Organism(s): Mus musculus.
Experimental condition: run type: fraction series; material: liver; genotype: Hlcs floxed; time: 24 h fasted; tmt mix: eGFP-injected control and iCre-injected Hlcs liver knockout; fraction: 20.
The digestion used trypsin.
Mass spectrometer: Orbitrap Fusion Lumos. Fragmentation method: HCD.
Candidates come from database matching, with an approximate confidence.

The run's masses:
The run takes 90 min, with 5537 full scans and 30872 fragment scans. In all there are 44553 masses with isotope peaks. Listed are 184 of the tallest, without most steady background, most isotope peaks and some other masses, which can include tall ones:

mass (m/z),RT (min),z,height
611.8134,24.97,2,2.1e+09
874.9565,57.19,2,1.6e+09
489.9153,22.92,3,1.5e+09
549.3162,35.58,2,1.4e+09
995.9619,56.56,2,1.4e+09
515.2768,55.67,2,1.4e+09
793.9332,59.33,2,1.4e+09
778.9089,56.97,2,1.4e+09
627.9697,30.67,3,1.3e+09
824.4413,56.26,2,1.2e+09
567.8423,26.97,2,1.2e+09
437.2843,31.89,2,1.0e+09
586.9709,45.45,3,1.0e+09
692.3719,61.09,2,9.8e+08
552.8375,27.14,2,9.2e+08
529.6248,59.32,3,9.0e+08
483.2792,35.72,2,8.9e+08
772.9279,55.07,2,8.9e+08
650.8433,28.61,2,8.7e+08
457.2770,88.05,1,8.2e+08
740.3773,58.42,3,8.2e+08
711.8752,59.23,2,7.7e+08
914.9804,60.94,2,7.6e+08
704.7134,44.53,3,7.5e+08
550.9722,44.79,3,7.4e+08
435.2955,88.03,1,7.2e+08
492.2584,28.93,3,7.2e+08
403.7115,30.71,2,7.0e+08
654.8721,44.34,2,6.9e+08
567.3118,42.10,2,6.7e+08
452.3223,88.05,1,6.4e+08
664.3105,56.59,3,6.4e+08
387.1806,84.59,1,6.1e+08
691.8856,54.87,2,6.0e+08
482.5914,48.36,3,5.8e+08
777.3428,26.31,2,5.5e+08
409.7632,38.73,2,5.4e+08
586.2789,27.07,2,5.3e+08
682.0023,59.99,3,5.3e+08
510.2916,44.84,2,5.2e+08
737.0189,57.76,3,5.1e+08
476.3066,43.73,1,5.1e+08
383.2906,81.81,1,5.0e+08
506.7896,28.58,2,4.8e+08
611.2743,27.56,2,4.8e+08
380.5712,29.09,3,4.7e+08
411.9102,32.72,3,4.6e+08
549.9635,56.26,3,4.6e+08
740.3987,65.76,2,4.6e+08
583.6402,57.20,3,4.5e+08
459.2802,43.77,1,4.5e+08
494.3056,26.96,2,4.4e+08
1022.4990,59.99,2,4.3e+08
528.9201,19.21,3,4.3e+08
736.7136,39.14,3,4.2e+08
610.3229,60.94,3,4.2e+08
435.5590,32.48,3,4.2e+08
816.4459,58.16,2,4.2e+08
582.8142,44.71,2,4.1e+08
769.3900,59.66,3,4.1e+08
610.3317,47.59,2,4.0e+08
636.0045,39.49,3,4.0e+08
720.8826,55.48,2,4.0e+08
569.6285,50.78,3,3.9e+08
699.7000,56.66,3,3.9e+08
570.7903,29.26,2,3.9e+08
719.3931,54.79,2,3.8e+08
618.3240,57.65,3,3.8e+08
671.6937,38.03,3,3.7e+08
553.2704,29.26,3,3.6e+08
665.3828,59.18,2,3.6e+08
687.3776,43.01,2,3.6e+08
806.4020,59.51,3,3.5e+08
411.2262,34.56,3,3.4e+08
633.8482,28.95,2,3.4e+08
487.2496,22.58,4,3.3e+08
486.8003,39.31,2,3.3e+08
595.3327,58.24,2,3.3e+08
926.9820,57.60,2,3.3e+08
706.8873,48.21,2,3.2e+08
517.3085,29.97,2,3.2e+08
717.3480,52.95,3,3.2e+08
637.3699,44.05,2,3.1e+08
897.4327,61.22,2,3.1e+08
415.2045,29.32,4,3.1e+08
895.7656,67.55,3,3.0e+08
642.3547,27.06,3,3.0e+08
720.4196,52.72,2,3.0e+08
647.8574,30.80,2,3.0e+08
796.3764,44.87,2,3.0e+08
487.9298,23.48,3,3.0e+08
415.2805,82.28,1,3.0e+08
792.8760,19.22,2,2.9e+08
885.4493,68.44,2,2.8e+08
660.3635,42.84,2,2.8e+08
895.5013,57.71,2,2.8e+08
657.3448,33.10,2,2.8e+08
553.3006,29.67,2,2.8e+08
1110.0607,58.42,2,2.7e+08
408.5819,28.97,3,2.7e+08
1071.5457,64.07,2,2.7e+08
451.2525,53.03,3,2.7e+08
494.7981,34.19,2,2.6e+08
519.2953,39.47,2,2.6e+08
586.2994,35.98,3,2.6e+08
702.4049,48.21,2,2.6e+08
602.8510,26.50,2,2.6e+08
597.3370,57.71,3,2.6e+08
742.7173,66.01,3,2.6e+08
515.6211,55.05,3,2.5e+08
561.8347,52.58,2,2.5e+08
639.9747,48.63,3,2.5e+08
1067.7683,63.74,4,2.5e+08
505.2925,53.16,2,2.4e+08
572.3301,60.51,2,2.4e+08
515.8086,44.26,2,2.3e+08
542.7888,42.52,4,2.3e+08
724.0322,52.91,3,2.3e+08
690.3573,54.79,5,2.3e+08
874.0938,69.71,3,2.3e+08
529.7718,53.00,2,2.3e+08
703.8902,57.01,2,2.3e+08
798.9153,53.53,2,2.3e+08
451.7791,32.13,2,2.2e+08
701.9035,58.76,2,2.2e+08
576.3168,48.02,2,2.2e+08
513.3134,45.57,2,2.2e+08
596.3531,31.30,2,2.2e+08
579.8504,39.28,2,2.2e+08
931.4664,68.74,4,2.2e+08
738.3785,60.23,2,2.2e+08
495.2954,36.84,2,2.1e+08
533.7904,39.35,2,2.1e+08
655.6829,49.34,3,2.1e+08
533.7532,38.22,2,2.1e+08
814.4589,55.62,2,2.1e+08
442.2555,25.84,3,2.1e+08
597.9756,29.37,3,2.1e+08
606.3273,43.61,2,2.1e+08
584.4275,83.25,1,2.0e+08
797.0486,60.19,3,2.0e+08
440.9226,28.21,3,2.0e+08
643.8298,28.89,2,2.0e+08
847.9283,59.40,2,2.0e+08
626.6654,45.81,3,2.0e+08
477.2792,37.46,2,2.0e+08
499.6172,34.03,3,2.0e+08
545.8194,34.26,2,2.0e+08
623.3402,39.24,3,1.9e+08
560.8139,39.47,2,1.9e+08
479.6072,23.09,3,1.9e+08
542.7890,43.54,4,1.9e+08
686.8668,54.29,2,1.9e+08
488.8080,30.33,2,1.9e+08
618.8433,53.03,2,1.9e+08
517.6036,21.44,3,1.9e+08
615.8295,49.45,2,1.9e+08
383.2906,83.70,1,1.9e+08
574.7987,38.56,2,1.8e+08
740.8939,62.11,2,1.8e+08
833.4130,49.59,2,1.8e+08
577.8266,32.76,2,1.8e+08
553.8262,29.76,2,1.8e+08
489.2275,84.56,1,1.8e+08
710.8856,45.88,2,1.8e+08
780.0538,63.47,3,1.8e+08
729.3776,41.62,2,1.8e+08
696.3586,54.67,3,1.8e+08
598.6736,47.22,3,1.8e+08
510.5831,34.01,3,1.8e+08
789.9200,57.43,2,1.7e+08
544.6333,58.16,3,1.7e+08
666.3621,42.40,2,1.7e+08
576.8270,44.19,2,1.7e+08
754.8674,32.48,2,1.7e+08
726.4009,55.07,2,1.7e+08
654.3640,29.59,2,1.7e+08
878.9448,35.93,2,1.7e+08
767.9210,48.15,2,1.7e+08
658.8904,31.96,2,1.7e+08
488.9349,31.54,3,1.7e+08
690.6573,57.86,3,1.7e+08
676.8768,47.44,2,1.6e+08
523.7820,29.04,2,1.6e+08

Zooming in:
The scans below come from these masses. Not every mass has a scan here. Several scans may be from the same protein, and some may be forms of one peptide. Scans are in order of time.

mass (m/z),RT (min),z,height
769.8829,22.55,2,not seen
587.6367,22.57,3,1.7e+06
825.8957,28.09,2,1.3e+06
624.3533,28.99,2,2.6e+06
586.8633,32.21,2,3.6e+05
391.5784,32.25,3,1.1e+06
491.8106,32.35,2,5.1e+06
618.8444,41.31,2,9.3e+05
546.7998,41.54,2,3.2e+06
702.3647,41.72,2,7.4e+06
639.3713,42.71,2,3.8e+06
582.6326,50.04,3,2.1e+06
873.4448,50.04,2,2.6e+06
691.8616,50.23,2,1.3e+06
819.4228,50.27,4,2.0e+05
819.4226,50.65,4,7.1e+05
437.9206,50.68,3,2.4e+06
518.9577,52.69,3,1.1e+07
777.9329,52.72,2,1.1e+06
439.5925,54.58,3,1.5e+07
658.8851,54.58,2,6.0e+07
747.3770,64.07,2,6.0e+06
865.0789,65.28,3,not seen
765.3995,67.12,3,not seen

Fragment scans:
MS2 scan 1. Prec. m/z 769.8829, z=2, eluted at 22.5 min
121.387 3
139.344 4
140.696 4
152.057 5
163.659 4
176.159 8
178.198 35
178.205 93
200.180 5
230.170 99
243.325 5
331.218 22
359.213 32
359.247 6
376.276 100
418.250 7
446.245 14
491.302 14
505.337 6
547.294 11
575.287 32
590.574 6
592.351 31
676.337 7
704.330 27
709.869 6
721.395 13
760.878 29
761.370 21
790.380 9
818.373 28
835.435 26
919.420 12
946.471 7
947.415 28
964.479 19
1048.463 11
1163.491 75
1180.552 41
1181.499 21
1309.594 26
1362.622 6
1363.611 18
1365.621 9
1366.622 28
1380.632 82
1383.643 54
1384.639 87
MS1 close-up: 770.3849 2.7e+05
Interpreted peaks: 376.276 y1; 491.302 y2; 592.351 y3; 721.395 y4; 835.435 y5; 964.479 y6; 1180.552 y8; 359.213 b1; 446.245 b2; 575.287 b3; 704.330 b4; 818.373 b5; 947.415 b6; 1048.463 b7; 1163.491 b8; 359.247 y1-NH3; 946.471 y6-H2O; 331.218 a1; 418.250 a2; 547.294 a3; 676.337 a4; 790.380 a5; 919.420 a6; 760.878 parent-H2O^2; 761.370 parent-NH3^2; 230.170 tag ion
Leading candidate: (tmt)-ESEENETDK(tmt)
Probability: 0.99
Protein: 17S U2 SnRNP complex component HTATSF1 (Htatsf1, Q8BGC0)

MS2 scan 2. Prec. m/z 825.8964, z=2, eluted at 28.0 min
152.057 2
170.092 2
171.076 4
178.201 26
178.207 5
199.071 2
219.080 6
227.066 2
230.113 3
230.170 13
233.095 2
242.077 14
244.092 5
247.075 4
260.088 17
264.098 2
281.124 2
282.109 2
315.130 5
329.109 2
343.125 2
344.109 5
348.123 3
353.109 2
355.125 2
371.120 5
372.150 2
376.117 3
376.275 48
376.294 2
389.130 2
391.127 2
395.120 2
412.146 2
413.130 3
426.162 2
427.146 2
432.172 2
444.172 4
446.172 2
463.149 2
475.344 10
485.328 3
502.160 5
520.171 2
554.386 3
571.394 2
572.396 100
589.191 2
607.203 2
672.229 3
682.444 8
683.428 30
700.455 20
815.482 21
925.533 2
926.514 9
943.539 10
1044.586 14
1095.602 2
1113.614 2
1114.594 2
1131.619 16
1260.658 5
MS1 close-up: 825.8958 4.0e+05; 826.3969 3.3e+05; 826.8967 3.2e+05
Interpreted peaks: 376.275 y1; 475.344 y2; 572.396 y3; 700.455 y4; 815.482 y5; 943.539 y6; 1044.586 y7; 1131.619 y8; 1260.658 y9; 260.088 b3; 391.127 b4; 520.171 b5; 607.203 b6; 554.386 y3-H2O; 682.444 y4-H2O; 683.428 y4-NH3; 925.533 y6-H2O; 926.514 y6-NH3; 1113.614 y8-H2O; 1114.594 y8-NH3; 242.077 b3-H2O; 502.160 b5-H2O; 589.191 b6-H2O; 219.080 internal DM-CO; 230.113 internal TQ; 244.092 internal QD; 247.075 internal DM; 348.123 internal MES; 372.150 internal QDQ; 376.117 internal DME; 432.172 internal STQD; 463.149 internal SDME; 230.170 tag ion
Leading candidate: GSDMESTQDQPVK(tmt)
Probability: 0.99
Protein: Glycylpeptide N-tetradecanoyltransferase 1 (Nmt1, O70310)

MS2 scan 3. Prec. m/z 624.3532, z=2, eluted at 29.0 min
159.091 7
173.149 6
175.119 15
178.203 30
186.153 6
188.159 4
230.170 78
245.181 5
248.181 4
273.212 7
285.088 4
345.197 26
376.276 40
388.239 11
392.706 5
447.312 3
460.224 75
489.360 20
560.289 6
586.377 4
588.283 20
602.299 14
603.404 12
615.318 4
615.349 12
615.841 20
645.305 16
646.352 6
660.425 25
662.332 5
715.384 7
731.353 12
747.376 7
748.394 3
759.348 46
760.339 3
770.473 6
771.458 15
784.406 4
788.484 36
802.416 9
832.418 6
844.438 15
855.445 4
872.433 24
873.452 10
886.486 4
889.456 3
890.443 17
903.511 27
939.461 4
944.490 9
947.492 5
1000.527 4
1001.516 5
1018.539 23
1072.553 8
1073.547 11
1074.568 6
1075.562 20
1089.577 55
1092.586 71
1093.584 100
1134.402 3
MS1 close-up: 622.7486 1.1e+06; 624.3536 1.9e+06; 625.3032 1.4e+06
Interpreted peaks: 376.276 y1; 489.360 y2; 603.404 y3; 660.425 y4; 788.484 y5; 903.511 y6; 345.197 b1; 460.224 b2; 588.283 b3; 645.305 b4; 759.348 b5; 872.433 b6; 586.377 y3-NH3; 771.458 y5-NH3; 886.486 y6-NH3; 560.289 a3; 731.353 a5; 844.438 a6; 615.349 parent-H2O^2; 615.841 parent-NH3^2; 230.170 tag ion
Leading candidate: (tmt)-DDQGNLK(tmt)
Probability: 0.99
Protein: 17S U2 SnRNP complex component HTATSF1 (Htatsf1, Q8BGC0)

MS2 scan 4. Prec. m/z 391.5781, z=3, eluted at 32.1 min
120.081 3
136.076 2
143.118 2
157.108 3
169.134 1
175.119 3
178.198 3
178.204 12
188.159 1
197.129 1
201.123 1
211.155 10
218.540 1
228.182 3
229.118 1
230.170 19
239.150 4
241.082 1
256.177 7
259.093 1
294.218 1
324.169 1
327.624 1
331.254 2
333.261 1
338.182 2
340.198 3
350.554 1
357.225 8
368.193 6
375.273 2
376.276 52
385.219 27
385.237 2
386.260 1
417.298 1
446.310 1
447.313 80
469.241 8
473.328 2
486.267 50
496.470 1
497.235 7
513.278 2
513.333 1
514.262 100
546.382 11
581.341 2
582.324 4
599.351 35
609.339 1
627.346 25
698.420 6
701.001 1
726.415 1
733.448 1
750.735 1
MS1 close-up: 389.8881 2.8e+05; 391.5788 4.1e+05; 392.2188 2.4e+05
Interpreted peaks: 376.276 y1; 447.313 y2; 546.382 y3; 256.177 b2; 385.219 b3; 514.262 b4; 627.346 b5; 726.415 b6; 239.150 b2-NH3; 120.081 b2-NH3^2; 368.193 b3-NH3; 497.235 b4-NH3; 609.339 b5-H2O; 228.182 a2; 357.225 a3; 486.267 a4; 599.351 a5; 698.420 a6; 201.123 internal VE-CO; 229.118 internal VE; 241.082 internal EE-H2O; 259.093 internal EE; 230.170 tag ion
Leading candidate: RVEELVAK(tmt)
Probability: 0.99
Protein: Arginine and glutamate-rich protein 1 (Arglu1, Q3UL36)

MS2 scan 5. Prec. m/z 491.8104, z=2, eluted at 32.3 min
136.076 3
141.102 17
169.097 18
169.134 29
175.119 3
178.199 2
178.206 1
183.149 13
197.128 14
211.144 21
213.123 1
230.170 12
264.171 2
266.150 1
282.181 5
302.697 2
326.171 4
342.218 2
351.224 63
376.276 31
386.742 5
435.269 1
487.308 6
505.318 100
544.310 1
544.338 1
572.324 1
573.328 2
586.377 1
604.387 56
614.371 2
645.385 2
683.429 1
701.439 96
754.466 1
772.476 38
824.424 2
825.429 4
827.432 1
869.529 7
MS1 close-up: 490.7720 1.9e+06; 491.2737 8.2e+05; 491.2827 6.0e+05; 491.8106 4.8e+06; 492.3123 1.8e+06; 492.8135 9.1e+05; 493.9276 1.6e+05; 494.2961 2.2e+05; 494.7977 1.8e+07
Interpreted peaks: 376.276 y1; 505.318 y2; 604.387 y3; 701.439 y4; 351.224 y4^2; 772.476 y5; 386.742 y5^2; 869.529 y6; 435.269 y6^2; 211.144 b2; 282.181 b3; 487.308 y2-H2O; 586.377 y3-H2O; 683.429 y4-H2O; 342.218 y4-H2O^2; 754.466 y5-H2O; 264.171 b3-H2O; 183.149 a2; 141.102 internal PA-CO; 169.097 internal PA; 169.134 internal PV-CO; 197.128 internal PV; 266.150 internal PAP; 326.171 internal PVE; 230.170 tag ion
Leading candidate: IPAPVEK(tmt)
Probability: 0.99
Protein: Acetyl-CoA carboxylase 2 (Acacb, E9Q4Z2)

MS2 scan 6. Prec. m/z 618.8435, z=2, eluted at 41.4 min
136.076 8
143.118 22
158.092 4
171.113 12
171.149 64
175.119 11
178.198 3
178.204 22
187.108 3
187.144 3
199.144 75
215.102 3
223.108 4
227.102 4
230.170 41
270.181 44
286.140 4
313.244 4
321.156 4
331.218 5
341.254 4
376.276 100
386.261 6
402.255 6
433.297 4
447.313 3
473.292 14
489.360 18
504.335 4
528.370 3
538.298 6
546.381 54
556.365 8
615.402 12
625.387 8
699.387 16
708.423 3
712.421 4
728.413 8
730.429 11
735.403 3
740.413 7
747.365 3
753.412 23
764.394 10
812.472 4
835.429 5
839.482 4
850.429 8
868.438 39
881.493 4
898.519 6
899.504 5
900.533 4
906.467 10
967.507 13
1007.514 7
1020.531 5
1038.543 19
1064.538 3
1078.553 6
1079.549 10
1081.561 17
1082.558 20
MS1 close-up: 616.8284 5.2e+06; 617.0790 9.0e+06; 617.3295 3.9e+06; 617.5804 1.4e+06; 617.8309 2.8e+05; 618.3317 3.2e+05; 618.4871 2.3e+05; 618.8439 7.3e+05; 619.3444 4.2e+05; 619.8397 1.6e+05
Interpreted peaks: 175.119 y1; 538.298 y4; 764.394 y6; 835.429 y7; 906.467 y8; 331.218 b1; 402.255 b2; 473.292 b3; 699.387 b5; 812.472 b6; 899.504 b7; 158.092 y1-NH3; 321.156 y2-NH3; 747.365 y6-NH3; 881.493 b7-H2O; 136.076 imm(Y); 230.170 tag ion
Leading candidate: (tmt)-TAAPELSYR
Probability: 0.90
Protein: Myogenesis-regulating glycosidase (Myorg, Q69ZQ1)

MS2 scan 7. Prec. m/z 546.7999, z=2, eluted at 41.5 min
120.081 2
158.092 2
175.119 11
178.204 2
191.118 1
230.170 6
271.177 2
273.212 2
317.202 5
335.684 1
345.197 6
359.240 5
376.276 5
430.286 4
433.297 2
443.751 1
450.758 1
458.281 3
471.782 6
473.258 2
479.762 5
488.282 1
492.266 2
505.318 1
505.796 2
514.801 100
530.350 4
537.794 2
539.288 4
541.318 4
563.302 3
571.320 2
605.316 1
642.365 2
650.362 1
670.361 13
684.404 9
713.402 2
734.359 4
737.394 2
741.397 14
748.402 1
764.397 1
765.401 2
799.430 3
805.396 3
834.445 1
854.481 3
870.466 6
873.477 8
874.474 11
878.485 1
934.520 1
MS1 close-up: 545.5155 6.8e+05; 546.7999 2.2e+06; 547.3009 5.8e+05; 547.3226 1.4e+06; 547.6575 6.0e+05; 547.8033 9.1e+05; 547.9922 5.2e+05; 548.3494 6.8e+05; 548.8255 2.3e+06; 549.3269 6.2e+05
Interpreted peaks: 175.119 y1; 359.240 y3; 488.282 y4; 748.402 y6; 345.197 b1; 458.281 b2; 605.316 b3; 734.359 b4; 805.396 b5; 158.092 y1-NH3; 271.177 y2-NH3; 571.320 y5-CH4SO; 684.404 y6-CH4SO; 541.318 b3-CH4SO; 670.361 b4-CH4SO; 741.397 b5-CH4SO; 854.481 b6-CH4SO; 317.202 a1; 430.286 a2; 514.801 parent-CH4SO^2; 537.794 parent-H2O^2; 230.170 tag ion
Leading candidate: (tmt)-DLM(ox)EAIR
Probability: 0.99
Protein: Migration and invasion enhancer 1 (Mien1, Q9CQ86)

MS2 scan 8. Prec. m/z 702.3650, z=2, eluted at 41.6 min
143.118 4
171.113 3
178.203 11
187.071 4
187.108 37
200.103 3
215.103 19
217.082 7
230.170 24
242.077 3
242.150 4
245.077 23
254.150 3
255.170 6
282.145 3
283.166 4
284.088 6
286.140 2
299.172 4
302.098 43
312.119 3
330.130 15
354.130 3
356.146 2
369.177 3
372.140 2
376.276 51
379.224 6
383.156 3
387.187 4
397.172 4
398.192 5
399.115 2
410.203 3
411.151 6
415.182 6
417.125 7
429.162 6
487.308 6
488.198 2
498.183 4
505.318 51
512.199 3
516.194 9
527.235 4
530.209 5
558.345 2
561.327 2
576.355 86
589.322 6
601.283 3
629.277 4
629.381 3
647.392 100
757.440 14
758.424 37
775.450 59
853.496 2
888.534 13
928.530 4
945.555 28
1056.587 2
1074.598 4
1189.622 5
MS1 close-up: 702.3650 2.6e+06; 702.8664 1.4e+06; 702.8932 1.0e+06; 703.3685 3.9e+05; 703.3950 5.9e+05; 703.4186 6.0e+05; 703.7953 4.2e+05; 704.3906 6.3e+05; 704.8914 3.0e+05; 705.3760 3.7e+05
Interpreted peaks: 376.276 y1; 505.318 y2; 576.355 y3; 647.392 y4; 775.450 y5; 888.534 y6; 945.555 y7; 1074.598 y8; 1189.622 y9; 215.103 b2; 330.130 b3; 516.194 b5; 629.277 b6; 487.308 y2-H2O; 558.345 y3-H2O; 629.381 y4-H2O; 757.440 y5-H2O; 758.424 y5-NH3; 379.224 y5-H2O^2; 928.530 y7-NH3; 1056.587 y8-H2O; 312.119 b3-H2O; 498.183 b5-H2O; 187.108 a2; 488.198 a5; 601.283 a6; 143.118 internal GL-CO; 171.113 internal GL; 187.071 internal EG; 200.103 internal QA; 217.082 internal DE-CO; 242.150 internal LQ; 245.077 internal DE; 284.088 internal DEG-H2O; 299.172 internal GLQ; 302.098 internal DEG; 415.182 internal DEGL; 230.170 tag ion
Leading candidate: DVDEGLQAAEK(tmt)
Probability: 0.99
Protein: Acetyl-CoA carboxylase 2 (Acacb, E9Q4Z2)

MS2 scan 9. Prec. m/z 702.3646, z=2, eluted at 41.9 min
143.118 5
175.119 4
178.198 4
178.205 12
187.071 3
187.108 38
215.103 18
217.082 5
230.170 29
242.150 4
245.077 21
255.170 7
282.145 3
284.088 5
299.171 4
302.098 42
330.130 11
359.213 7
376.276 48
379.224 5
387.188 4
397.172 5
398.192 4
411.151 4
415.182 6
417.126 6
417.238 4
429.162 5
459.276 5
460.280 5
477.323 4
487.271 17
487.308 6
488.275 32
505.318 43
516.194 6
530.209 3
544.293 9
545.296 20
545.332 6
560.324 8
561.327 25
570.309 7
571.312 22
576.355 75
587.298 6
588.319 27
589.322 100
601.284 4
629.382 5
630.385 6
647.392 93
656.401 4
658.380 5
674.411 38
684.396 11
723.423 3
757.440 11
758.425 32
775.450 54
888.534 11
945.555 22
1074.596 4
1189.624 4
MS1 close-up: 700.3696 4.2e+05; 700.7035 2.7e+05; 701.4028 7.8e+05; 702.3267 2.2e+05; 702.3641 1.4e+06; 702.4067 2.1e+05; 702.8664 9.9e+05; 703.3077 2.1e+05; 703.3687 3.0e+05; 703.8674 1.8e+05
The same precursor as scan 8 and at about the same time. The peaks in common include scan 8's y2, y3, y4, y5, y6, y7, y8 and y9.
Interpreted peaks: 376.276 y1; 505.318 y2; 576.355 y3; 647.392 y4; 775.450 y5; 888.534 y6; 945.555 y7; 1074.596 y8; 1189.624 y9; 215.103 b2; 330.130 b3; 516.194 b5; 487.308 y2-H2O; 629.382 y4-H2O; 757.440 y5-H2O; 758.425 y5-NH3; 379.224 y5-H2O^2; 187.108 a2; 187.071 internal EG; 217.082 internal DE-CO; 242.150 internal LQ; 245.077 internal DE; 284.088 internal DEG-H2O; 299.171 internal GLQ; 302.098 internal DEG; 415.182 internal DEGL; 230.170 tag ion
Leading candidate: DVDEGLQAAEK(tmt)
Probability: 0.99
Protein: Acetyl-CoA carboxylase 2 (Acacb, E9Q4Z2)

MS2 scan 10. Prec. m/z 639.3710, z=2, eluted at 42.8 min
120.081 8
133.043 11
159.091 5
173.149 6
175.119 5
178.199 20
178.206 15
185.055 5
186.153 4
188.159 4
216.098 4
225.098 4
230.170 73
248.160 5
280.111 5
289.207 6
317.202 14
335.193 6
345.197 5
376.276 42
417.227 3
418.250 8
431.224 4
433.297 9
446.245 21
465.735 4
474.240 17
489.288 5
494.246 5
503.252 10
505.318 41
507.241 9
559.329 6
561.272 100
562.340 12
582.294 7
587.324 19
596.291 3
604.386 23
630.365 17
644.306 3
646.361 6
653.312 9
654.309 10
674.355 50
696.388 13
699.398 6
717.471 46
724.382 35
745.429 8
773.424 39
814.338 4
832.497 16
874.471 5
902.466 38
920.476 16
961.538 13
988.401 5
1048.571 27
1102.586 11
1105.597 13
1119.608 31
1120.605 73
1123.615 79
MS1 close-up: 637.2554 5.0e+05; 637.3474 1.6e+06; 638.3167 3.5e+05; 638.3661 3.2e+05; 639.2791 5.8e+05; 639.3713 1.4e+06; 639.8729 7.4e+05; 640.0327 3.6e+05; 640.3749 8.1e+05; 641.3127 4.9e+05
Interpreted peaks: 376.276 y1; 505.318 y2; 604.386 y3; 717.471 y4; 832.497 y5; 961.538 y6; 317.202 b1; 446.245 b2; 561.272 b3; 674.355 b4; 773.424 b5; 902.466 b6; 289.207 a1; 418.250 a2; 646.361 a4; 745.429 a5; 874.471 a6; 630.365 parent-H2O^2; 230.170 tag ion
Leading candidate: (tmt)-SEDLVEK(tmt)
Probability: 0.90
Could also be: (tmt)-SEDIVEK(tmt) (prob. 0.05)
Protein: Ubiquitin thioesterase otulin (Otulin, Q3UCV8) (or a close relative)

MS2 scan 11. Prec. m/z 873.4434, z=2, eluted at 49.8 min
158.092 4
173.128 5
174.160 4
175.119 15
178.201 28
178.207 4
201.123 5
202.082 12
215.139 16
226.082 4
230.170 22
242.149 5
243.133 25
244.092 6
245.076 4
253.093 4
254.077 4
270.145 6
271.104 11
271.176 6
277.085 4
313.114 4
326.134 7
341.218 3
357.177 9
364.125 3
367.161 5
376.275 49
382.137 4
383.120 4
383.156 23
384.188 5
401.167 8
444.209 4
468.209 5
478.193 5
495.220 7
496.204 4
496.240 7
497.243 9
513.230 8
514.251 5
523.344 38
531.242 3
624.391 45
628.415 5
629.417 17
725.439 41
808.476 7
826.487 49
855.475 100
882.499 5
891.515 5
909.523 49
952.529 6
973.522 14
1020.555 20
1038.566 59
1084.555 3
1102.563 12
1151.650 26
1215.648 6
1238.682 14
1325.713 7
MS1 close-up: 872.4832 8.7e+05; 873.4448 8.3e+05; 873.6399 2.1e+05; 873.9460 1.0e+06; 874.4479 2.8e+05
Interpreted peaks: 376.275 y1; 523.344 y2; 624.391 y3; 725.439 y4; 826.487 y5; 973.522 y6; 1102.563 y7; 1215.648 y8; 243.133 b2; 357.177 b3; 444.209 b4; 531.242 b5; 808.476 y5-H2O; 909.523 y6-CH4SO; 1038.566 y7-CH4SO; 1084.555 y7-H2O; 1151.650 y8-CH4SO; 1238.682 y9-CH4SO; 1325.713 y10-CH4SO; 513.230 b5-H2O; 215.139 a2; 230.170 tag ion
Leading candidate: LENSSLEM(ox)TTTFK(tmt)
Probability: 0.99
Protein: Thymocyte nuclear protein 1 (Thyn1, Q91YJ3)

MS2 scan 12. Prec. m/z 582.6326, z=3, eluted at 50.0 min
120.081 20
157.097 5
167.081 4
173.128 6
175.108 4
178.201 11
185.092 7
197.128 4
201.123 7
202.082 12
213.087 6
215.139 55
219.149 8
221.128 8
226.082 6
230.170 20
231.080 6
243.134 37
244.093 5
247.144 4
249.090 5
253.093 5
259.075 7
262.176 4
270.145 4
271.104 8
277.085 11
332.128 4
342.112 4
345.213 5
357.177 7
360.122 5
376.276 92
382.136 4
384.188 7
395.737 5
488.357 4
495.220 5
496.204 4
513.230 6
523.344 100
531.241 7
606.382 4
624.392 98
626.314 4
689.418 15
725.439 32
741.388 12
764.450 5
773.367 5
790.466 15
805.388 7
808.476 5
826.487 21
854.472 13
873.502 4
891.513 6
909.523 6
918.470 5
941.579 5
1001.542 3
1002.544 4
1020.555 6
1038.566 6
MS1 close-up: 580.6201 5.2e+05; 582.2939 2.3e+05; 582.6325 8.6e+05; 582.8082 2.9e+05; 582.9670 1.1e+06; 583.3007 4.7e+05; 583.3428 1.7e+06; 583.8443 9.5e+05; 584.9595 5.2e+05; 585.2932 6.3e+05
Same neutral mass as scan 11, at another charge and at about the same time. The peaks in common include scan 11's b2, b3, b5, y1, y2, y3, y4 and y5.
Interpreted peaks: 376.276 y1; 523.344 y2; 262.176 y2^2; 624.392 y3; 725.439 y4; 826.487 y5; 243.134 b2; 357.177 b3; 531.241 b5; 773.367 b7; 606.382 y3-H2O; 808.476 y5-H2O; 909.523 y6-CH4SO; 1038.566 y7-CH4SO; 513.230 b5-H2O; 626.314 b6-H2O; 215.139 a2; 173.128 internal SL-CO; 201.123 internal SL; 202.082 internal NS; 226.082 internal EN-H2O; 231.080 internal M(ox)T-H2O; 244.093 internal EN; 249.090 internal M(ox)T; 259.075 internal EM(ox)-H2O; 277.085 internal EM(ox); 120.081 imm(F); 230.170 tag ion
Leading candidate: LENSSLEM(ox)TTTFK(tmt)
Probability: 0.99
Protein: Thymocyte nuclear protein 1 (Thyn1, Q91YJ3)

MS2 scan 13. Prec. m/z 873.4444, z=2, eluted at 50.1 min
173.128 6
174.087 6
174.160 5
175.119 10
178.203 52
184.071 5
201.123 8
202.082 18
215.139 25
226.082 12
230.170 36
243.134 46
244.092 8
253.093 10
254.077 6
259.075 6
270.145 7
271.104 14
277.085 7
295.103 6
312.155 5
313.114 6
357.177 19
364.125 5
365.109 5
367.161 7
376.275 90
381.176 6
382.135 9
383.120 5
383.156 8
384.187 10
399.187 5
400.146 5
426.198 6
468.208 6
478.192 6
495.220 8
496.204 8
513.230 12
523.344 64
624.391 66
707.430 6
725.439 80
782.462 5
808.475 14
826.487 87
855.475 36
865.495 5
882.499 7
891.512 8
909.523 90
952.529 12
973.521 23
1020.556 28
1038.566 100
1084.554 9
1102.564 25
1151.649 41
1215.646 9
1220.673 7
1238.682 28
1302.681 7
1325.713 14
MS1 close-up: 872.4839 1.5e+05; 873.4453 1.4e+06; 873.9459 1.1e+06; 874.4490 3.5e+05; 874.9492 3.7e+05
The same neutral mass as scan 12, in a different charge state and at about the same time. Shared peaks include that scan's b2, b3, y1, y2, y3, y4 and y5.
Interpreted peaks: 376.275 y1; 523.344 y2; 624.391 y3; 725.439 y4; 826.487 y5; 973.521 y6; 1102.564 y7; 1215.646 y8; 1302.681 y9; 243.134 b2; 357.177 b3; 707.430 y4-H2O; 808.475 y5-H2O; 909.523 y6-CH4SO; 1038.566 y7-CH4SO; 1084.554 y7-H2O; 1151.649 y8-CH4SO; 1238.682 y9-CH4SO; 1325.713 y10-CH4SO; 426.198 b4-H2O; 513.230 b5-H2O; 215.139 a2; 173.128 internal SL-CO; 174.087 internal NS-CO; 184.071 internal NS-H2O; 201.123 internal SL; 202.082 internal NS; 226.082 internal EN-H2O; 244.092 internal EN; 259.075 internal EM(ox)-H2O; 277.085 internal EM(ox); 230.170 tag ion
Leading candidate: LENSSLEM(ox)TTTFK(tmt)
Probability: 0.99
Protein: Thymocyte nuclear protein 1 (Thyn1, Q91YJ3)

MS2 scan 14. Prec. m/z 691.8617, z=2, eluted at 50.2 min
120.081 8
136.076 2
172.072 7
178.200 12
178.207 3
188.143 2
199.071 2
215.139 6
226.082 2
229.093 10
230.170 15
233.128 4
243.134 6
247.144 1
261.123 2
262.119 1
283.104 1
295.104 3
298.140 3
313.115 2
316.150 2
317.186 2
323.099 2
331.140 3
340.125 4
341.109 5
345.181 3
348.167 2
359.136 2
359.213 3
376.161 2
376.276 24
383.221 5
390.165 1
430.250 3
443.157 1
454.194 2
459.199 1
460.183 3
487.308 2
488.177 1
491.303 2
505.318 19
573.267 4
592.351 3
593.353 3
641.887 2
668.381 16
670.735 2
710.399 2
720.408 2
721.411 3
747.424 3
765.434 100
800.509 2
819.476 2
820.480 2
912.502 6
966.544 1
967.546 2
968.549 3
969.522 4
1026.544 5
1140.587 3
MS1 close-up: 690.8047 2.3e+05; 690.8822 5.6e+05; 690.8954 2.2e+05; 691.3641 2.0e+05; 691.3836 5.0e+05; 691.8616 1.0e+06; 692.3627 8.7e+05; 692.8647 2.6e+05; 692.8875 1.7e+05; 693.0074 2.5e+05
Interpreted peaks: 376.276 y1; 505.318 y2; 668.381 y3; 765.434 y4; 912.502 y5; 969.522 y6; 1026.544 y7; 1140.587 y8; 243.134 b2; 487.308 y2-H2O; 747.424 y4-H2O; 454.194 b5-NH3; 215.139 a2; 172.072 internal NG; 229.093 internal NGG; 233.128 internal PY-CO; 261.123 internal PY; 262.119 internal GGF; 376.161 internal NGGF; 390.165 internal PYE; 120.081 imm(F); 136.076 imm(Y); 230.170 tag ion
Leading candidate: LENGGFPYEK(tmt)
Probability: 0.99
Protein: Migration and invasion enhancer 1 (Mien1, Q9CQ86)

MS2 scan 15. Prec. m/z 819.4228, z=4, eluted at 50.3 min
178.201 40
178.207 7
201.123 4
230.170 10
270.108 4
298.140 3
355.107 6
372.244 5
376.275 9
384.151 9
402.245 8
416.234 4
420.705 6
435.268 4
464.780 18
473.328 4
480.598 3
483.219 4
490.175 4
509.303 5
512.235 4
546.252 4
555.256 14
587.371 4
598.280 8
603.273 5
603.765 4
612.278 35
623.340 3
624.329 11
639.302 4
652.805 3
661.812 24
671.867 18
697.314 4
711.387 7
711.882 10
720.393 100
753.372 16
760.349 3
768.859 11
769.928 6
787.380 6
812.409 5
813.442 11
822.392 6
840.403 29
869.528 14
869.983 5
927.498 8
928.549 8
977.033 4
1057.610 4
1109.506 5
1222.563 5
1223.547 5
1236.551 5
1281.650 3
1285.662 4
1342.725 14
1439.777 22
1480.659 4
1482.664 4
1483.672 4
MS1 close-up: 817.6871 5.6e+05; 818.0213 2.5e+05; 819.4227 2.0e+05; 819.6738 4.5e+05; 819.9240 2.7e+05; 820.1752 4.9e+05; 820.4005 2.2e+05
Interpreted peaks: 376.275 y1; 587.371 y3; 928.549 y6; 464.780 y6^2; 623.340 y9^2; 1342.725 y10; 671.867 y10^2; 1439.777 y11; 720.393 y11^2; 480.598 y11^3; 769.928 y12^2; 813.442 y13^2; 869.983 y14^2; 927.498 y15^2; 977.033 y16^2; 372.244 b2; 509.303 b3; 624.329 b4; 753.372 b5; 840.403 b6; 420.705 b6^2; 1109.506 b9; 555.256 b9^2; 1223.547 b10; 612.278 b10^2; 661.812 b11^2; 768.859 b13^2; 711.387 y11-H2O^2; 711.882 y11-NH3^2; 822.392 b6-H2O; 546.252 b9-H2O^2; 603.273 b10-H2O^2; 603.765 b10-NH3^2; 652.805 b11-H2O^2; 760.349 b13-NH3^2; 812.409 a6; 201.123 internal IS; 270.108 internal PGN(deam); 384.151 internal PGN(deam)N; 483.219 internal PGN(deam)NV; 512.235 internal PPTTD; 230.170 tag ion
Leading candidate: (tmt)-AAHDESPGN(deam)NVVDISVPPTTDGQRPNK(tmt)
Probability: 0.95
Protein: Ras-related protein Rab-11B (Rab11b, P46638)

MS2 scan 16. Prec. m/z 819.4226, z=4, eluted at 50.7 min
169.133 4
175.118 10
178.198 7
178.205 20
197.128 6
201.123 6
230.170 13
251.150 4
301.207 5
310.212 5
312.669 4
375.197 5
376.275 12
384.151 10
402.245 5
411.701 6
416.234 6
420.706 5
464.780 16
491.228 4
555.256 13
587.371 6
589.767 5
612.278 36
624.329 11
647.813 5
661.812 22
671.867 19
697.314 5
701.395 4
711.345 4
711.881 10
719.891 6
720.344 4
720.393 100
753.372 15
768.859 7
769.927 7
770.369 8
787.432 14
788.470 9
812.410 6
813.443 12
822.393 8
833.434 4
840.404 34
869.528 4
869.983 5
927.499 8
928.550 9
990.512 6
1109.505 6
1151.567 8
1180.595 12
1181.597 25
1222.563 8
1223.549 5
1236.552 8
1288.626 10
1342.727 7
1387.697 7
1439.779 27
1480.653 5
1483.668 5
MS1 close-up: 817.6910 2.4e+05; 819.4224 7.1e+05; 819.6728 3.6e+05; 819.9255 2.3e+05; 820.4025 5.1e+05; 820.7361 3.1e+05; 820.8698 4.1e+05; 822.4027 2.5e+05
Same precursor as scan 15 and at about the same time. The peaks in common include that scan's y10, y10^2, y11, y11^2, y12^2, y13^2, y14^2 and y15^2.
Interpreted peaks: 376.275 y1; 587.371 y3; 928.550 y6; 464.780 y6^2; 1342.727 y10; 671.867 y10^2; 1439.779 y11; 720.393 y11^2; 769.927 y12^2; 813.443 y13^2; 869.983 y14^2; 927.499 y15^2; 301.207 b1; 624.329 b4; 312.669 b4^2; 753.372 b5; 840.404 b6; 420.706 b6^2; 1109.505 b9; 555.256 b9^2; 1223.549 b10; 612.278 b10^2; 661.812 b11^2; 711.345 b12^2; 768.859 b13^2; 711.881 y11-NH3^2; 822.393 b6-H2O; 411.701 b6-H2O^2; 812.410 a6; 169.133 internal VP-CO; 197.128 internal VP; 201.123 internal IS; 384.151 internal PGN(deam)N; 230.170 tag ion
Leading candidate: (tmt)-AAHDESPGN(deam)NVVDISVPPTTDGQRPNK(tmt)
Probability: 0.95
Protein: Ras-related protein Rab-11B (Rab11b, P46638)

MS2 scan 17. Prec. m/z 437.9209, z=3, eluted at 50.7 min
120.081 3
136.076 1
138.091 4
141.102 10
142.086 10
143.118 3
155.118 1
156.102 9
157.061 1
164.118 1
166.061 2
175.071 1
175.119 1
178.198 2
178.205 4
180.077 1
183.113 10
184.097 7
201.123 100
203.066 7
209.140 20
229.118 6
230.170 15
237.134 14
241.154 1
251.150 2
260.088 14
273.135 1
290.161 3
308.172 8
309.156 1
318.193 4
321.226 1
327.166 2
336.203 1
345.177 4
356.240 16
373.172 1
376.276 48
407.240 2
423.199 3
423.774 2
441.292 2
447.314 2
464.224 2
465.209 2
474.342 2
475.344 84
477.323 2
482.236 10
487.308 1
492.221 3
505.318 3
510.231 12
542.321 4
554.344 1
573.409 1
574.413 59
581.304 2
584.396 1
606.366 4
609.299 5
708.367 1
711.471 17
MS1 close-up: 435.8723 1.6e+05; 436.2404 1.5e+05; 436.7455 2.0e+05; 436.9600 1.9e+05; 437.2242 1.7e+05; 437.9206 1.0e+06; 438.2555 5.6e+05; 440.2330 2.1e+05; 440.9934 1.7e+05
Interpreted peaks: 376.276 y1; 475.344 y2; 574.413 y3; 711.471 y4; 356.240 y4^2; 441.292 y6^2; 542.321 y8^2; 229.118 b2; 201.123 a2; 175.071 internal SD-CO; 203.066 internal SD; 209.140 internal HV-CO; 237.134 internal HV; 251.150 internal IH; 260.088 internal SDG; 308.172 internal GIH; 336.203 internal HVV; 373.172 internal LSDG; 407.240 internal GIHV; 423.199 internal DGIH; 230.170 tag ion
Leading candidate: DLSDGIHVVK(tmt)
Probability: 0.99
Protein: Cytoskeleton-associated protein 4 (Ckap4, Q8BMK4)

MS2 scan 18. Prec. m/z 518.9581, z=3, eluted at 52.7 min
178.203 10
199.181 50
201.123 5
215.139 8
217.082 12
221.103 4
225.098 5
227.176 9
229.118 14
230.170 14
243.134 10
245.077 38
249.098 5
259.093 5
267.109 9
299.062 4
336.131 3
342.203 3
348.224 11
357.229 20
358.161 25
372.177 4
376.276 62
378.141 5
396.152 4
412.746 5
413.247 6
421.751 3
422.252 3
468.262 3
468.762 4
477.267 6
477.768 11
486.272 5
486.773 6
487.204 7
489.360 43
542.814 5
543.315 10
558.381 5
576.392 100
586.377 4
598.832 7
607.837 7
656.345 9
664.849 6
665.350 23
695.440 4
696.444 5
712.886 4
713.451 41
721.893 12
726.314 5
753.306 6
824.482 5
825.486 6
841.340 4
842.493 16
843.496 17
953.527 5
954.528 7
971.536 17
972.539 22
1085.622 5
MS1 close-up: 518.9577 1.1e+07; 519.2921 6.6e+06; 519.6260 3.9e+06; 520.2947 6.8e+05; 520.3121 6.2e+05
Interpreted peaks: 376.276 y1; 489.360 y2; 576.392 y3; 713.451 y4; 357.229 y4^2; 842.493 y5; 421.751 y5^2; 971.536 y6; 486.272 y6^2; 542.814 y7^2; 664.849 y9^2; 227.176 b2; 342.203 b3; 558.381 y3-H2O; 695.440 y4-H2O; 348.224 y4-H2O^2; 824.482 y5-H2O; 412.746 y5-H2O^2; 953.527 y6-H2O; 477.267 y6-H2O^2; 199.181 a2; 201.123 internal SI; 215.139 internal EI-CO; 217.082 internal DE-CO; 225.098 internal HS; 229.118 internal LD; 243.134 internal EI; 245.077 internal DE; 249.098 internal EH-H2O; 259.093 internal EE; 267.109 internal EH; 358.161 internal LDE; 372.177 internal EIE; 378.141 internal EEH-H2O; 396.152 internal EEH; 487.204 internal DEIE; 230.170 tag ion; 413.247 y5-H2O^2 iso1; 422.252 y5^2 iso1; 486.773 y6^2 iso1; 843.496 y5 iso1
Leading candidate: ILDEIEEHSIK(tmt)
Probability: 0.99
Protein: Septin-2 (Septin2, P42208)

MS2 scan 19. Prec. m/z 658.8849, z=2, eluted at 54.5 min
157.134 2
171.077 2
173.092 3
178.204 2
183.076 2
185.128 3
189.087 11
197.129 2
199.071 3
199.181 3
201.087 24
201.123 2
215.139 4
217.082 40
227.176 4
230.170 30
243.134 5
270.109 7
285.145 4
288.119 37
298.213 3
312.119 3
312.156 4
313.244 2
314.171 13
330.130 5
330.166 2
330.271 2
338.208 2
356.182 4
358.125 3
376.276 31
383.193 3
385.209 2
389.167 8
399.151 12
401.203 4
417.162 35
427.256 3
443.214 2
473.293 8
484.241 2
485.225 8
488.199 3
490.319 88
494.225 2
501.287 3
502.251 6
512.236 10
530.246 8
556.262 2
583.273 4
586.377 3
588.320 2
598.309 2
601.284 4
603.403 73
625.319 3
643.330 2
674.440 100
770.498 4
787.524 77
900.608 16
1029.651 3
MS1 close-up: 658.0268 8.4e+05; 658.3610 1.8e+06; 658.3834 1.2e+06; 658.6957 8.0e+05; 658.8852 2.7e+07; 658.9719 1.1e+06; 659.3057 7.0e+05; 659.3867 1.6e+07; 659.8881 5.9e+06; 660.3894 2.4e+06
Interpreted peaks: 376.276 y1; 490.319 y2; 603.403 y3; 674.440 y4; 787.524 y5; 900.608 y6; 1029.651 y7; 217.082 b2; 288.119 b3; 417.162 b4; 530.246 b5; 643.330 b6; 473.293 y2-NH3; 586.377 y3-NH3; 770.498 y5-NH3; 199.071 b2-H2O; 270.109 b3-H2O; 399.151 b4-H2O; 512.236 b5-H2O; 625.319 b6-H2O; 189.087 a2; 389.167 a4; 502.251 a5; 157.134 internal LA-CO; 173.092 internal EA-CO; 183.076 internal EA-H2O; 185.128 internal LA; 199.181 internal IL-CO; 201.087 internal EA; 215.139 internal EI-CO; 227.176 internal IL; 243.134 internal EI; 298.213 internal ILA; 312.119 internal EAE-H2O; 314.171 internal AEI; 330.130 internal EAE; 427.256 internal AEIL; 443.214 internal EAEI; 230.170 tag ion
Leading candidate: SEAEILAINK(tmt)
Probability: 0.99
Protein: Acylcarnitine hydrolase (Ces2c, Q91WG0)

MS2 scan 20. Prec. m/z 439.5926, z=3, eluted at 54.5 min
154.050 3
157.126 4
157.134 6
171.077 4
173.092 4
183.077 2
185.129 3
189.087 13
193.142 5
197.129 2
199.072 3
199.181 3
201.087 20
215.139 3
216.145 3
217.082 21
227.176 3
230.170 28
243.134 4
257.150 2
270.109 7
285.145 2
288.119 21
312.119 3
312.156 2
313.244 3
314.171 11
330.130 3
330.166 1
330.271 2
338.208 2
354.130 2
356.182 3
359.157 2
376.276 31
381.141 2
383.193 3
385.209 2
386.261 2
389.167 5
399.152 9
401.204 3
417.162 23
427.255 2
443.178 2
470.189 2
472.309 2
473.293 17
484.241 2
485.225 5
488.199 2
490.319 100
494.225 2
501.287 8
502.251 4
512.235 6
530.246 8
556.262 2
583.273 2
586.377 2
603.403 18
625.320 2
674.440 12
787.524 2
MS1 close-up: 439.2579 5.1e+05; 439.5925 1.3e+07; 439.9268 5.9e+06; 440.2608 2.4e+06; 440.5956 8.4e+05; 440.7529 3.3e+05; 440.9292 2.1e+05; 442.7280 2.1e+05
The same neutral mass as scan 19, in a different charge state and at about the same time. The peaks in common include that scan's b3, b4, b5, y1, y2, y3, y4 and y5.
Interpreted peaks: 376.276 y1; 490.319 y2; 603.403 y3; 674.440 y4; 787.524 y5; 217.082 b2; 288.119 b3; 417.162 b4; 530.246 b5; 472.309 y2-H2O; 473.293 y2-NH3; 586.377 y3-NH3; 199.072 b2-H2O; 270.109 b3-H2O; 399.152 b4-H2O; 512.235 b5-H2O; 625.320 b6-H2O; 189.087 a2; 389.167 a4; 502.251 a5; 157.134 internal LA-CO; 173.092 internal EA-CO; 183.077 internal EA-H2O; 185.129 internal LA; 199.181 internal IL-CO; 201.087 internal EA; 215.139 internal EI-CO; 227.176 internal IL; 243.134 internal EI; 312.119 internal EAE-H2O; 314.171 internal AEI; 330.130 internal EAE; 427.255 internal AEIL; 230.170 tag ion
Leading candidate: SEAEILAINK(tmt)
Probability: 0.99
Protein: Acylcarnitine hydrolase (Ces2c, Q91WG0)

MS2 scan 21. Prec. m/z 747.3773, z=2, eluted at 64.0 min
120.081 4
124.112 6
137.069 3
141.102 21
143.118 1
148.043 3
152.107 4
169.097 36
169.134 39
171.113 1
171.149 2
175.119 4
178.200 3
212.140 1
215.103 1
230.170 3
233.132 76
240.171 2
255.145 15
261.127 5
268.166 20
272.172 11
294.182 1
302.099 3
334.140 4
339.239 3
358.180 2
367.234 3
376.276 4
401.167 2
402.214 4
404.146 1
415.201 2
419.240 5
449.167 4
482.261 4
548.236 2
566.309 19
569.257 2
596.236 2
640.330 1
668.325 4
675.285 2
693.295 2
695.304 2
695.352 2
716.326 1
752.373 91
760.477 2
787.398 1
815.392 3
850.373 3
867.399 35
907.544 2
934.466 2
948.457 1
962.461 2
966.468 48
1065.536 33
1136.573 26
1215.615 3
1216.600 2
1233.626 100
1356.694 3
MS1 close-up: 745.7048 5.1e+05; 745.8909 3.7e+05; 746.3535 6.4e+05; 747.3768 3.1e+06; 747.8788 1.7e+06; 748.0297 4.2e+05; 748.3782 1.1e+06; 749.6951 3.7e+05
Interpreted peaks: 175.119 y1; 272.172 y2; 419.240 y3; 566.309 y4; 695.352 y5; 752.373 y6; 867.399 y7; 966.468 y8; 1065.536 y9; 1136.573 y10; 1233.626 y11; 261.127 b2; 358.180 b3; 255.145 y2-NH3; 402.214 y3-NH3; 850.373 y7-NH3; 948.457 y8-H2O; 1215.615 y11-H2O; 1216.600 y11-NH3; 294.182 b3-CH4SO; 233.132 a2; 141.102 internal PA-CO; 143.118 internal AV-CO; 169.097 internal PA; 171.113 internal AV; 215.103 internal VD; 268.166 internal PAV; 302.099 internal DGE; 334.140 internal GEF; 367.234 internal PAVV; 401.167 internal VDGE; 449.167 internal DGEF; 482.261 internal PAVVD; 120.081 imm(F)
Leading candidate: M(ox)IPAVVDGEFFPR
Probability: 0.99
Protein: Acylcarnitine hydrolase (Ces2c, Q91WG0)

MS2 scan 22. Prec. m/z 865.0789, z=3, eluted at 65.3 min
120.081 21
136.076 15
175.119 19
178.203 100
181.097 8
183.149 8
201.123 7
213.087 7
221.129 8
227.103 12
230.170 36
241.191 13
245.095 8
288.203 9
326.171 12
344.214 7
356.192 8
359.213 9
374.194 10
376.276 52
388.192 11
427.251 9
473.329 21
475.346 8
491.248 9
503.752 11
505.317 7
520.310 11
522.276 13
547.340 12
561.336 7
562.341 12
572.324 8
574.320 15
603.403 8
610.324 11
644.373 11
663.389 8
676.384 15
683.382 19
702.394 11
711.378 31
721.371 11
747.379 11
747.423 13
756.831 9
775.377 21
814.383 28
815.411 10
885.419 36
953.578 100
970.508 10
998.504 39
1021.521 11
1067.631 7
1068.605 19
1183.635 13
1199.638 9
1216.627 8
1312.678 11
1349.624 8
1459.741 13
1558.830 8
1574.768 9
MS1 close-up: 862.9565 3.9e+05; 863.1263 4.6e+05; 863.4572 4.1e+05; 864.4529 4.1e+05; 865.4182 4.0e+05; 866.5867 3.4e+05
Interpreted peaks: 175.119 y1; 288.203 y2; 644.373 y5; 953.578 y8; 1068.605 y9; 1183.635 y10; 1312.678 y11; 1459.741 y12; 1574.768 y13; 344.214 b1; 491.248 b2; 775.377 b4; 388.192 b4^2; 721.371 y12-H2O^2; 427.251 b2-CH4SO; 574.320 b3-CH4SO; 711.378 b4-CH4SO; 610.324 a3; 747.379 a4; 326.171 internal DPL; 120.081 imm(F); 230.170 tag ion
Leading candidate: (tmt)-NM(ox)FHPM(ox)DFEDDPLVLNEIR
Probability: 0.99
Protein: 17S U2 SnRNP complex component HTATSF1 (Htatsf1, Q8BGC0)

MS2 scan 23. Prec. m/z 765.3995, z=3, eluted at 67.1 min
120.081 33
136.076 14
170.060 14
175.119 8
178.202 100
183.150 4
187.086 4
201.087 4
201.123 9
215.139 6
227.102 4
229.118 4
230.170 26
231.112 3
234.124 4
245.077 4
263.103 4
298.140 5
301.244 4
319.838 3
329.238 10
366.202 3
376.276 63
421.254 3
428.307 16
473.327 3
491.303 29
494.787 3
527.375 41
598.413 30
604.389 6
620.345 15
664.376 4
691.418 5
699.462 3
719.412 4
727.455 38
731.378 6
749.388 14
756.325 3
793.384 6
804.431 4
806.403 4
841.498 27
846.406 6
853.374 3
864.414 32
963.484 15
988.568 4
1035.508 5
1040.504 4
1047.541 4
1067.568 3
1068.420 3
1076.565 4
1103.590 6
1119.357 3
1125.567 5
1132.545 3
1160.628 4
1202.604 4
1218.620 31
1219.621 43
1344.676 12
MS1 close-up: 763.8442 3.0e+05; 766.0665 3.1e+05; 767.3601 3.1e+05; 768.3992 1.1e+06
Interpreted peaks: 376.276 y1; 491.303 y2; 620.345 y3; 749.388 y4; 864.414 y5; 963.484 y6; 1076.565 y7; 329.238 b1; 428.307 b2; 527.375 b3; 598.413 b4; 727.455 b5; 841.498 b6; 988.568 b7; 1103.590 b8; 1218.620 b9; 731.378 y4-H2O; 846.406 y5-H2O; 301.244 a1; 699.462 a5; 201.087 internal AE; 201.123 internal DI-CO; 229.118 internal DI; 245.077 internal N(deam)E; 263.103 internal FD; 120.081 imm(F); 230.170 tag ion; 1219.621 b9 iso1
Leading candidate: (tmt)-VVVAENFDDIVN(deam)EEDK(tmt)
Probability: 0.99
Protein: Protein disulfide-isomerase A3 (Pdia3, P27773)

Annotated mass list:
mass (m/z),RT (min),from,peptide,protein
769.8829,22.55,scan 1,(tmt)-ESEENETDK(tmt),Htatsf1
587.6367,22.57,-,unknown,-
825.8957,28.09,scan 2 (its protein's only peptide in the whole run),GSDMESTQDQPVK(tmt),Nmt1 (rests on one peptide)
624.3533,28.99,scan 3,(tmt)-DDQGNLK(tmt),Htatsf1
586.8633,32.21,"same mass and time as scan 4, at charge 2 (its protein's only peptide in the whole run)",RVEELVAK(tmt),Arglu1 (rests on one peptide)
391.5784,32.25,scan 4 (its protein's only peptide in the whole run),RVEELVAK(tmt),Arglu1 (rests on one peptide)
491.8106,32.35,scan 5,IPAPVEK(tmt),Acacb
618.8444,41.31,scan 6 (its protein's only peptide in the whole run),(tmt)-TAAPELSYR,Myorg (rests on one peptide)
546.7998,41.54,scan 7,(tmt)-DLM(ox)EAIR,Mien1
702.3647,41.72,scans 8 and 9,DVDEGLQAAEK(tmt),Acacb
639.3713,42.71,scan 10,(tmt)-SEDLVEK(tmt),Otulin (or a close relative)
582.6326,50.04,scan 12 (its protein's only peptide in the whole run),LENSSLEM(ox)TTTFK(tmt),Thyn1 (rests on one peptide)
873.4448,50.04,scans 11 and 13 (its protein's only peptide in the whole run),LENSSLEM(ox)TTTFK(tmt),Thyn1 (rests on one peptide)
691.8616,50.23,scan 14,LENGGFPYEK(tmt),Mien1
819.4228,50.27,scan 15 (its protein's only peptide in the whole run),(tmt)-AAHDESPGN(deam)NVVDISVPPTTDGQRPNK(tmt),Rab11b (rests on one peptide)
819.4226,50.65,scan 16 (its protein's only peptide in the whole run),(tmt)-AAHDESPGN(deam)NVVDISVPPTTDGQRPNK(tmt),Rab11b (rests on one peptide)
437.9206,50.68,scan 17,DLSDGIHVVK(tmt),Ckap4
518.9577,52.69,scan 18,ILDEIEEHSIK(tmt),Septin2
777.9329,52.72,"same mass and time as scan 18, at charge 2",ILDEIEEHSIK(tmt),Septin2
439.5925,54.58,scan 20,SEAEILAINK(tmt),Ces2c
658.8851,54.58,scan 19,SEAEILAINK(tmt),Ces2c
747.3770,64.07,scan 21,M(ox)IPAVVDGEFFPR,Ces2c
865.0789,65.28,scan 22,(tmt)-NM(ox)FHPM(ox)DFEDDPLVLNEIR,Htatsf1
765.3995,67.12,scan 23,(tmt)-VVVAENFDDIVN(deam)EEDK(tmt),Pdia3

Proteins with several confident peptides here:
- Scans 1, 3 and 22: 3 peptides of 17S U2 SnRNP complex component HTATSF1 (Htatsf1, Q8BGC0). These scans cover residues 176-182, 271-289 and 589-597 of its 757 residues.
- Scans 5, 8 and 9: 2 peptides of Acetyl-CoA carboxylase 2 (Acacb, E9Q4Z2). These scans cover residues 426-436 and 1043-1049 of its 2448 residues.
- Scans 7 and 14: 2 peptides of Migration and invasion enhancer 1 (Mien1, Q9CQ86). These scans cover residues 78-94 of its 115 residues.
- Scans 19, 20 and 21: 2 peptides of Acylcarnitine hydrolase (Ces2c, Q91WG0). These scans cover residues 298-307 and 311-323 of its 561 residues.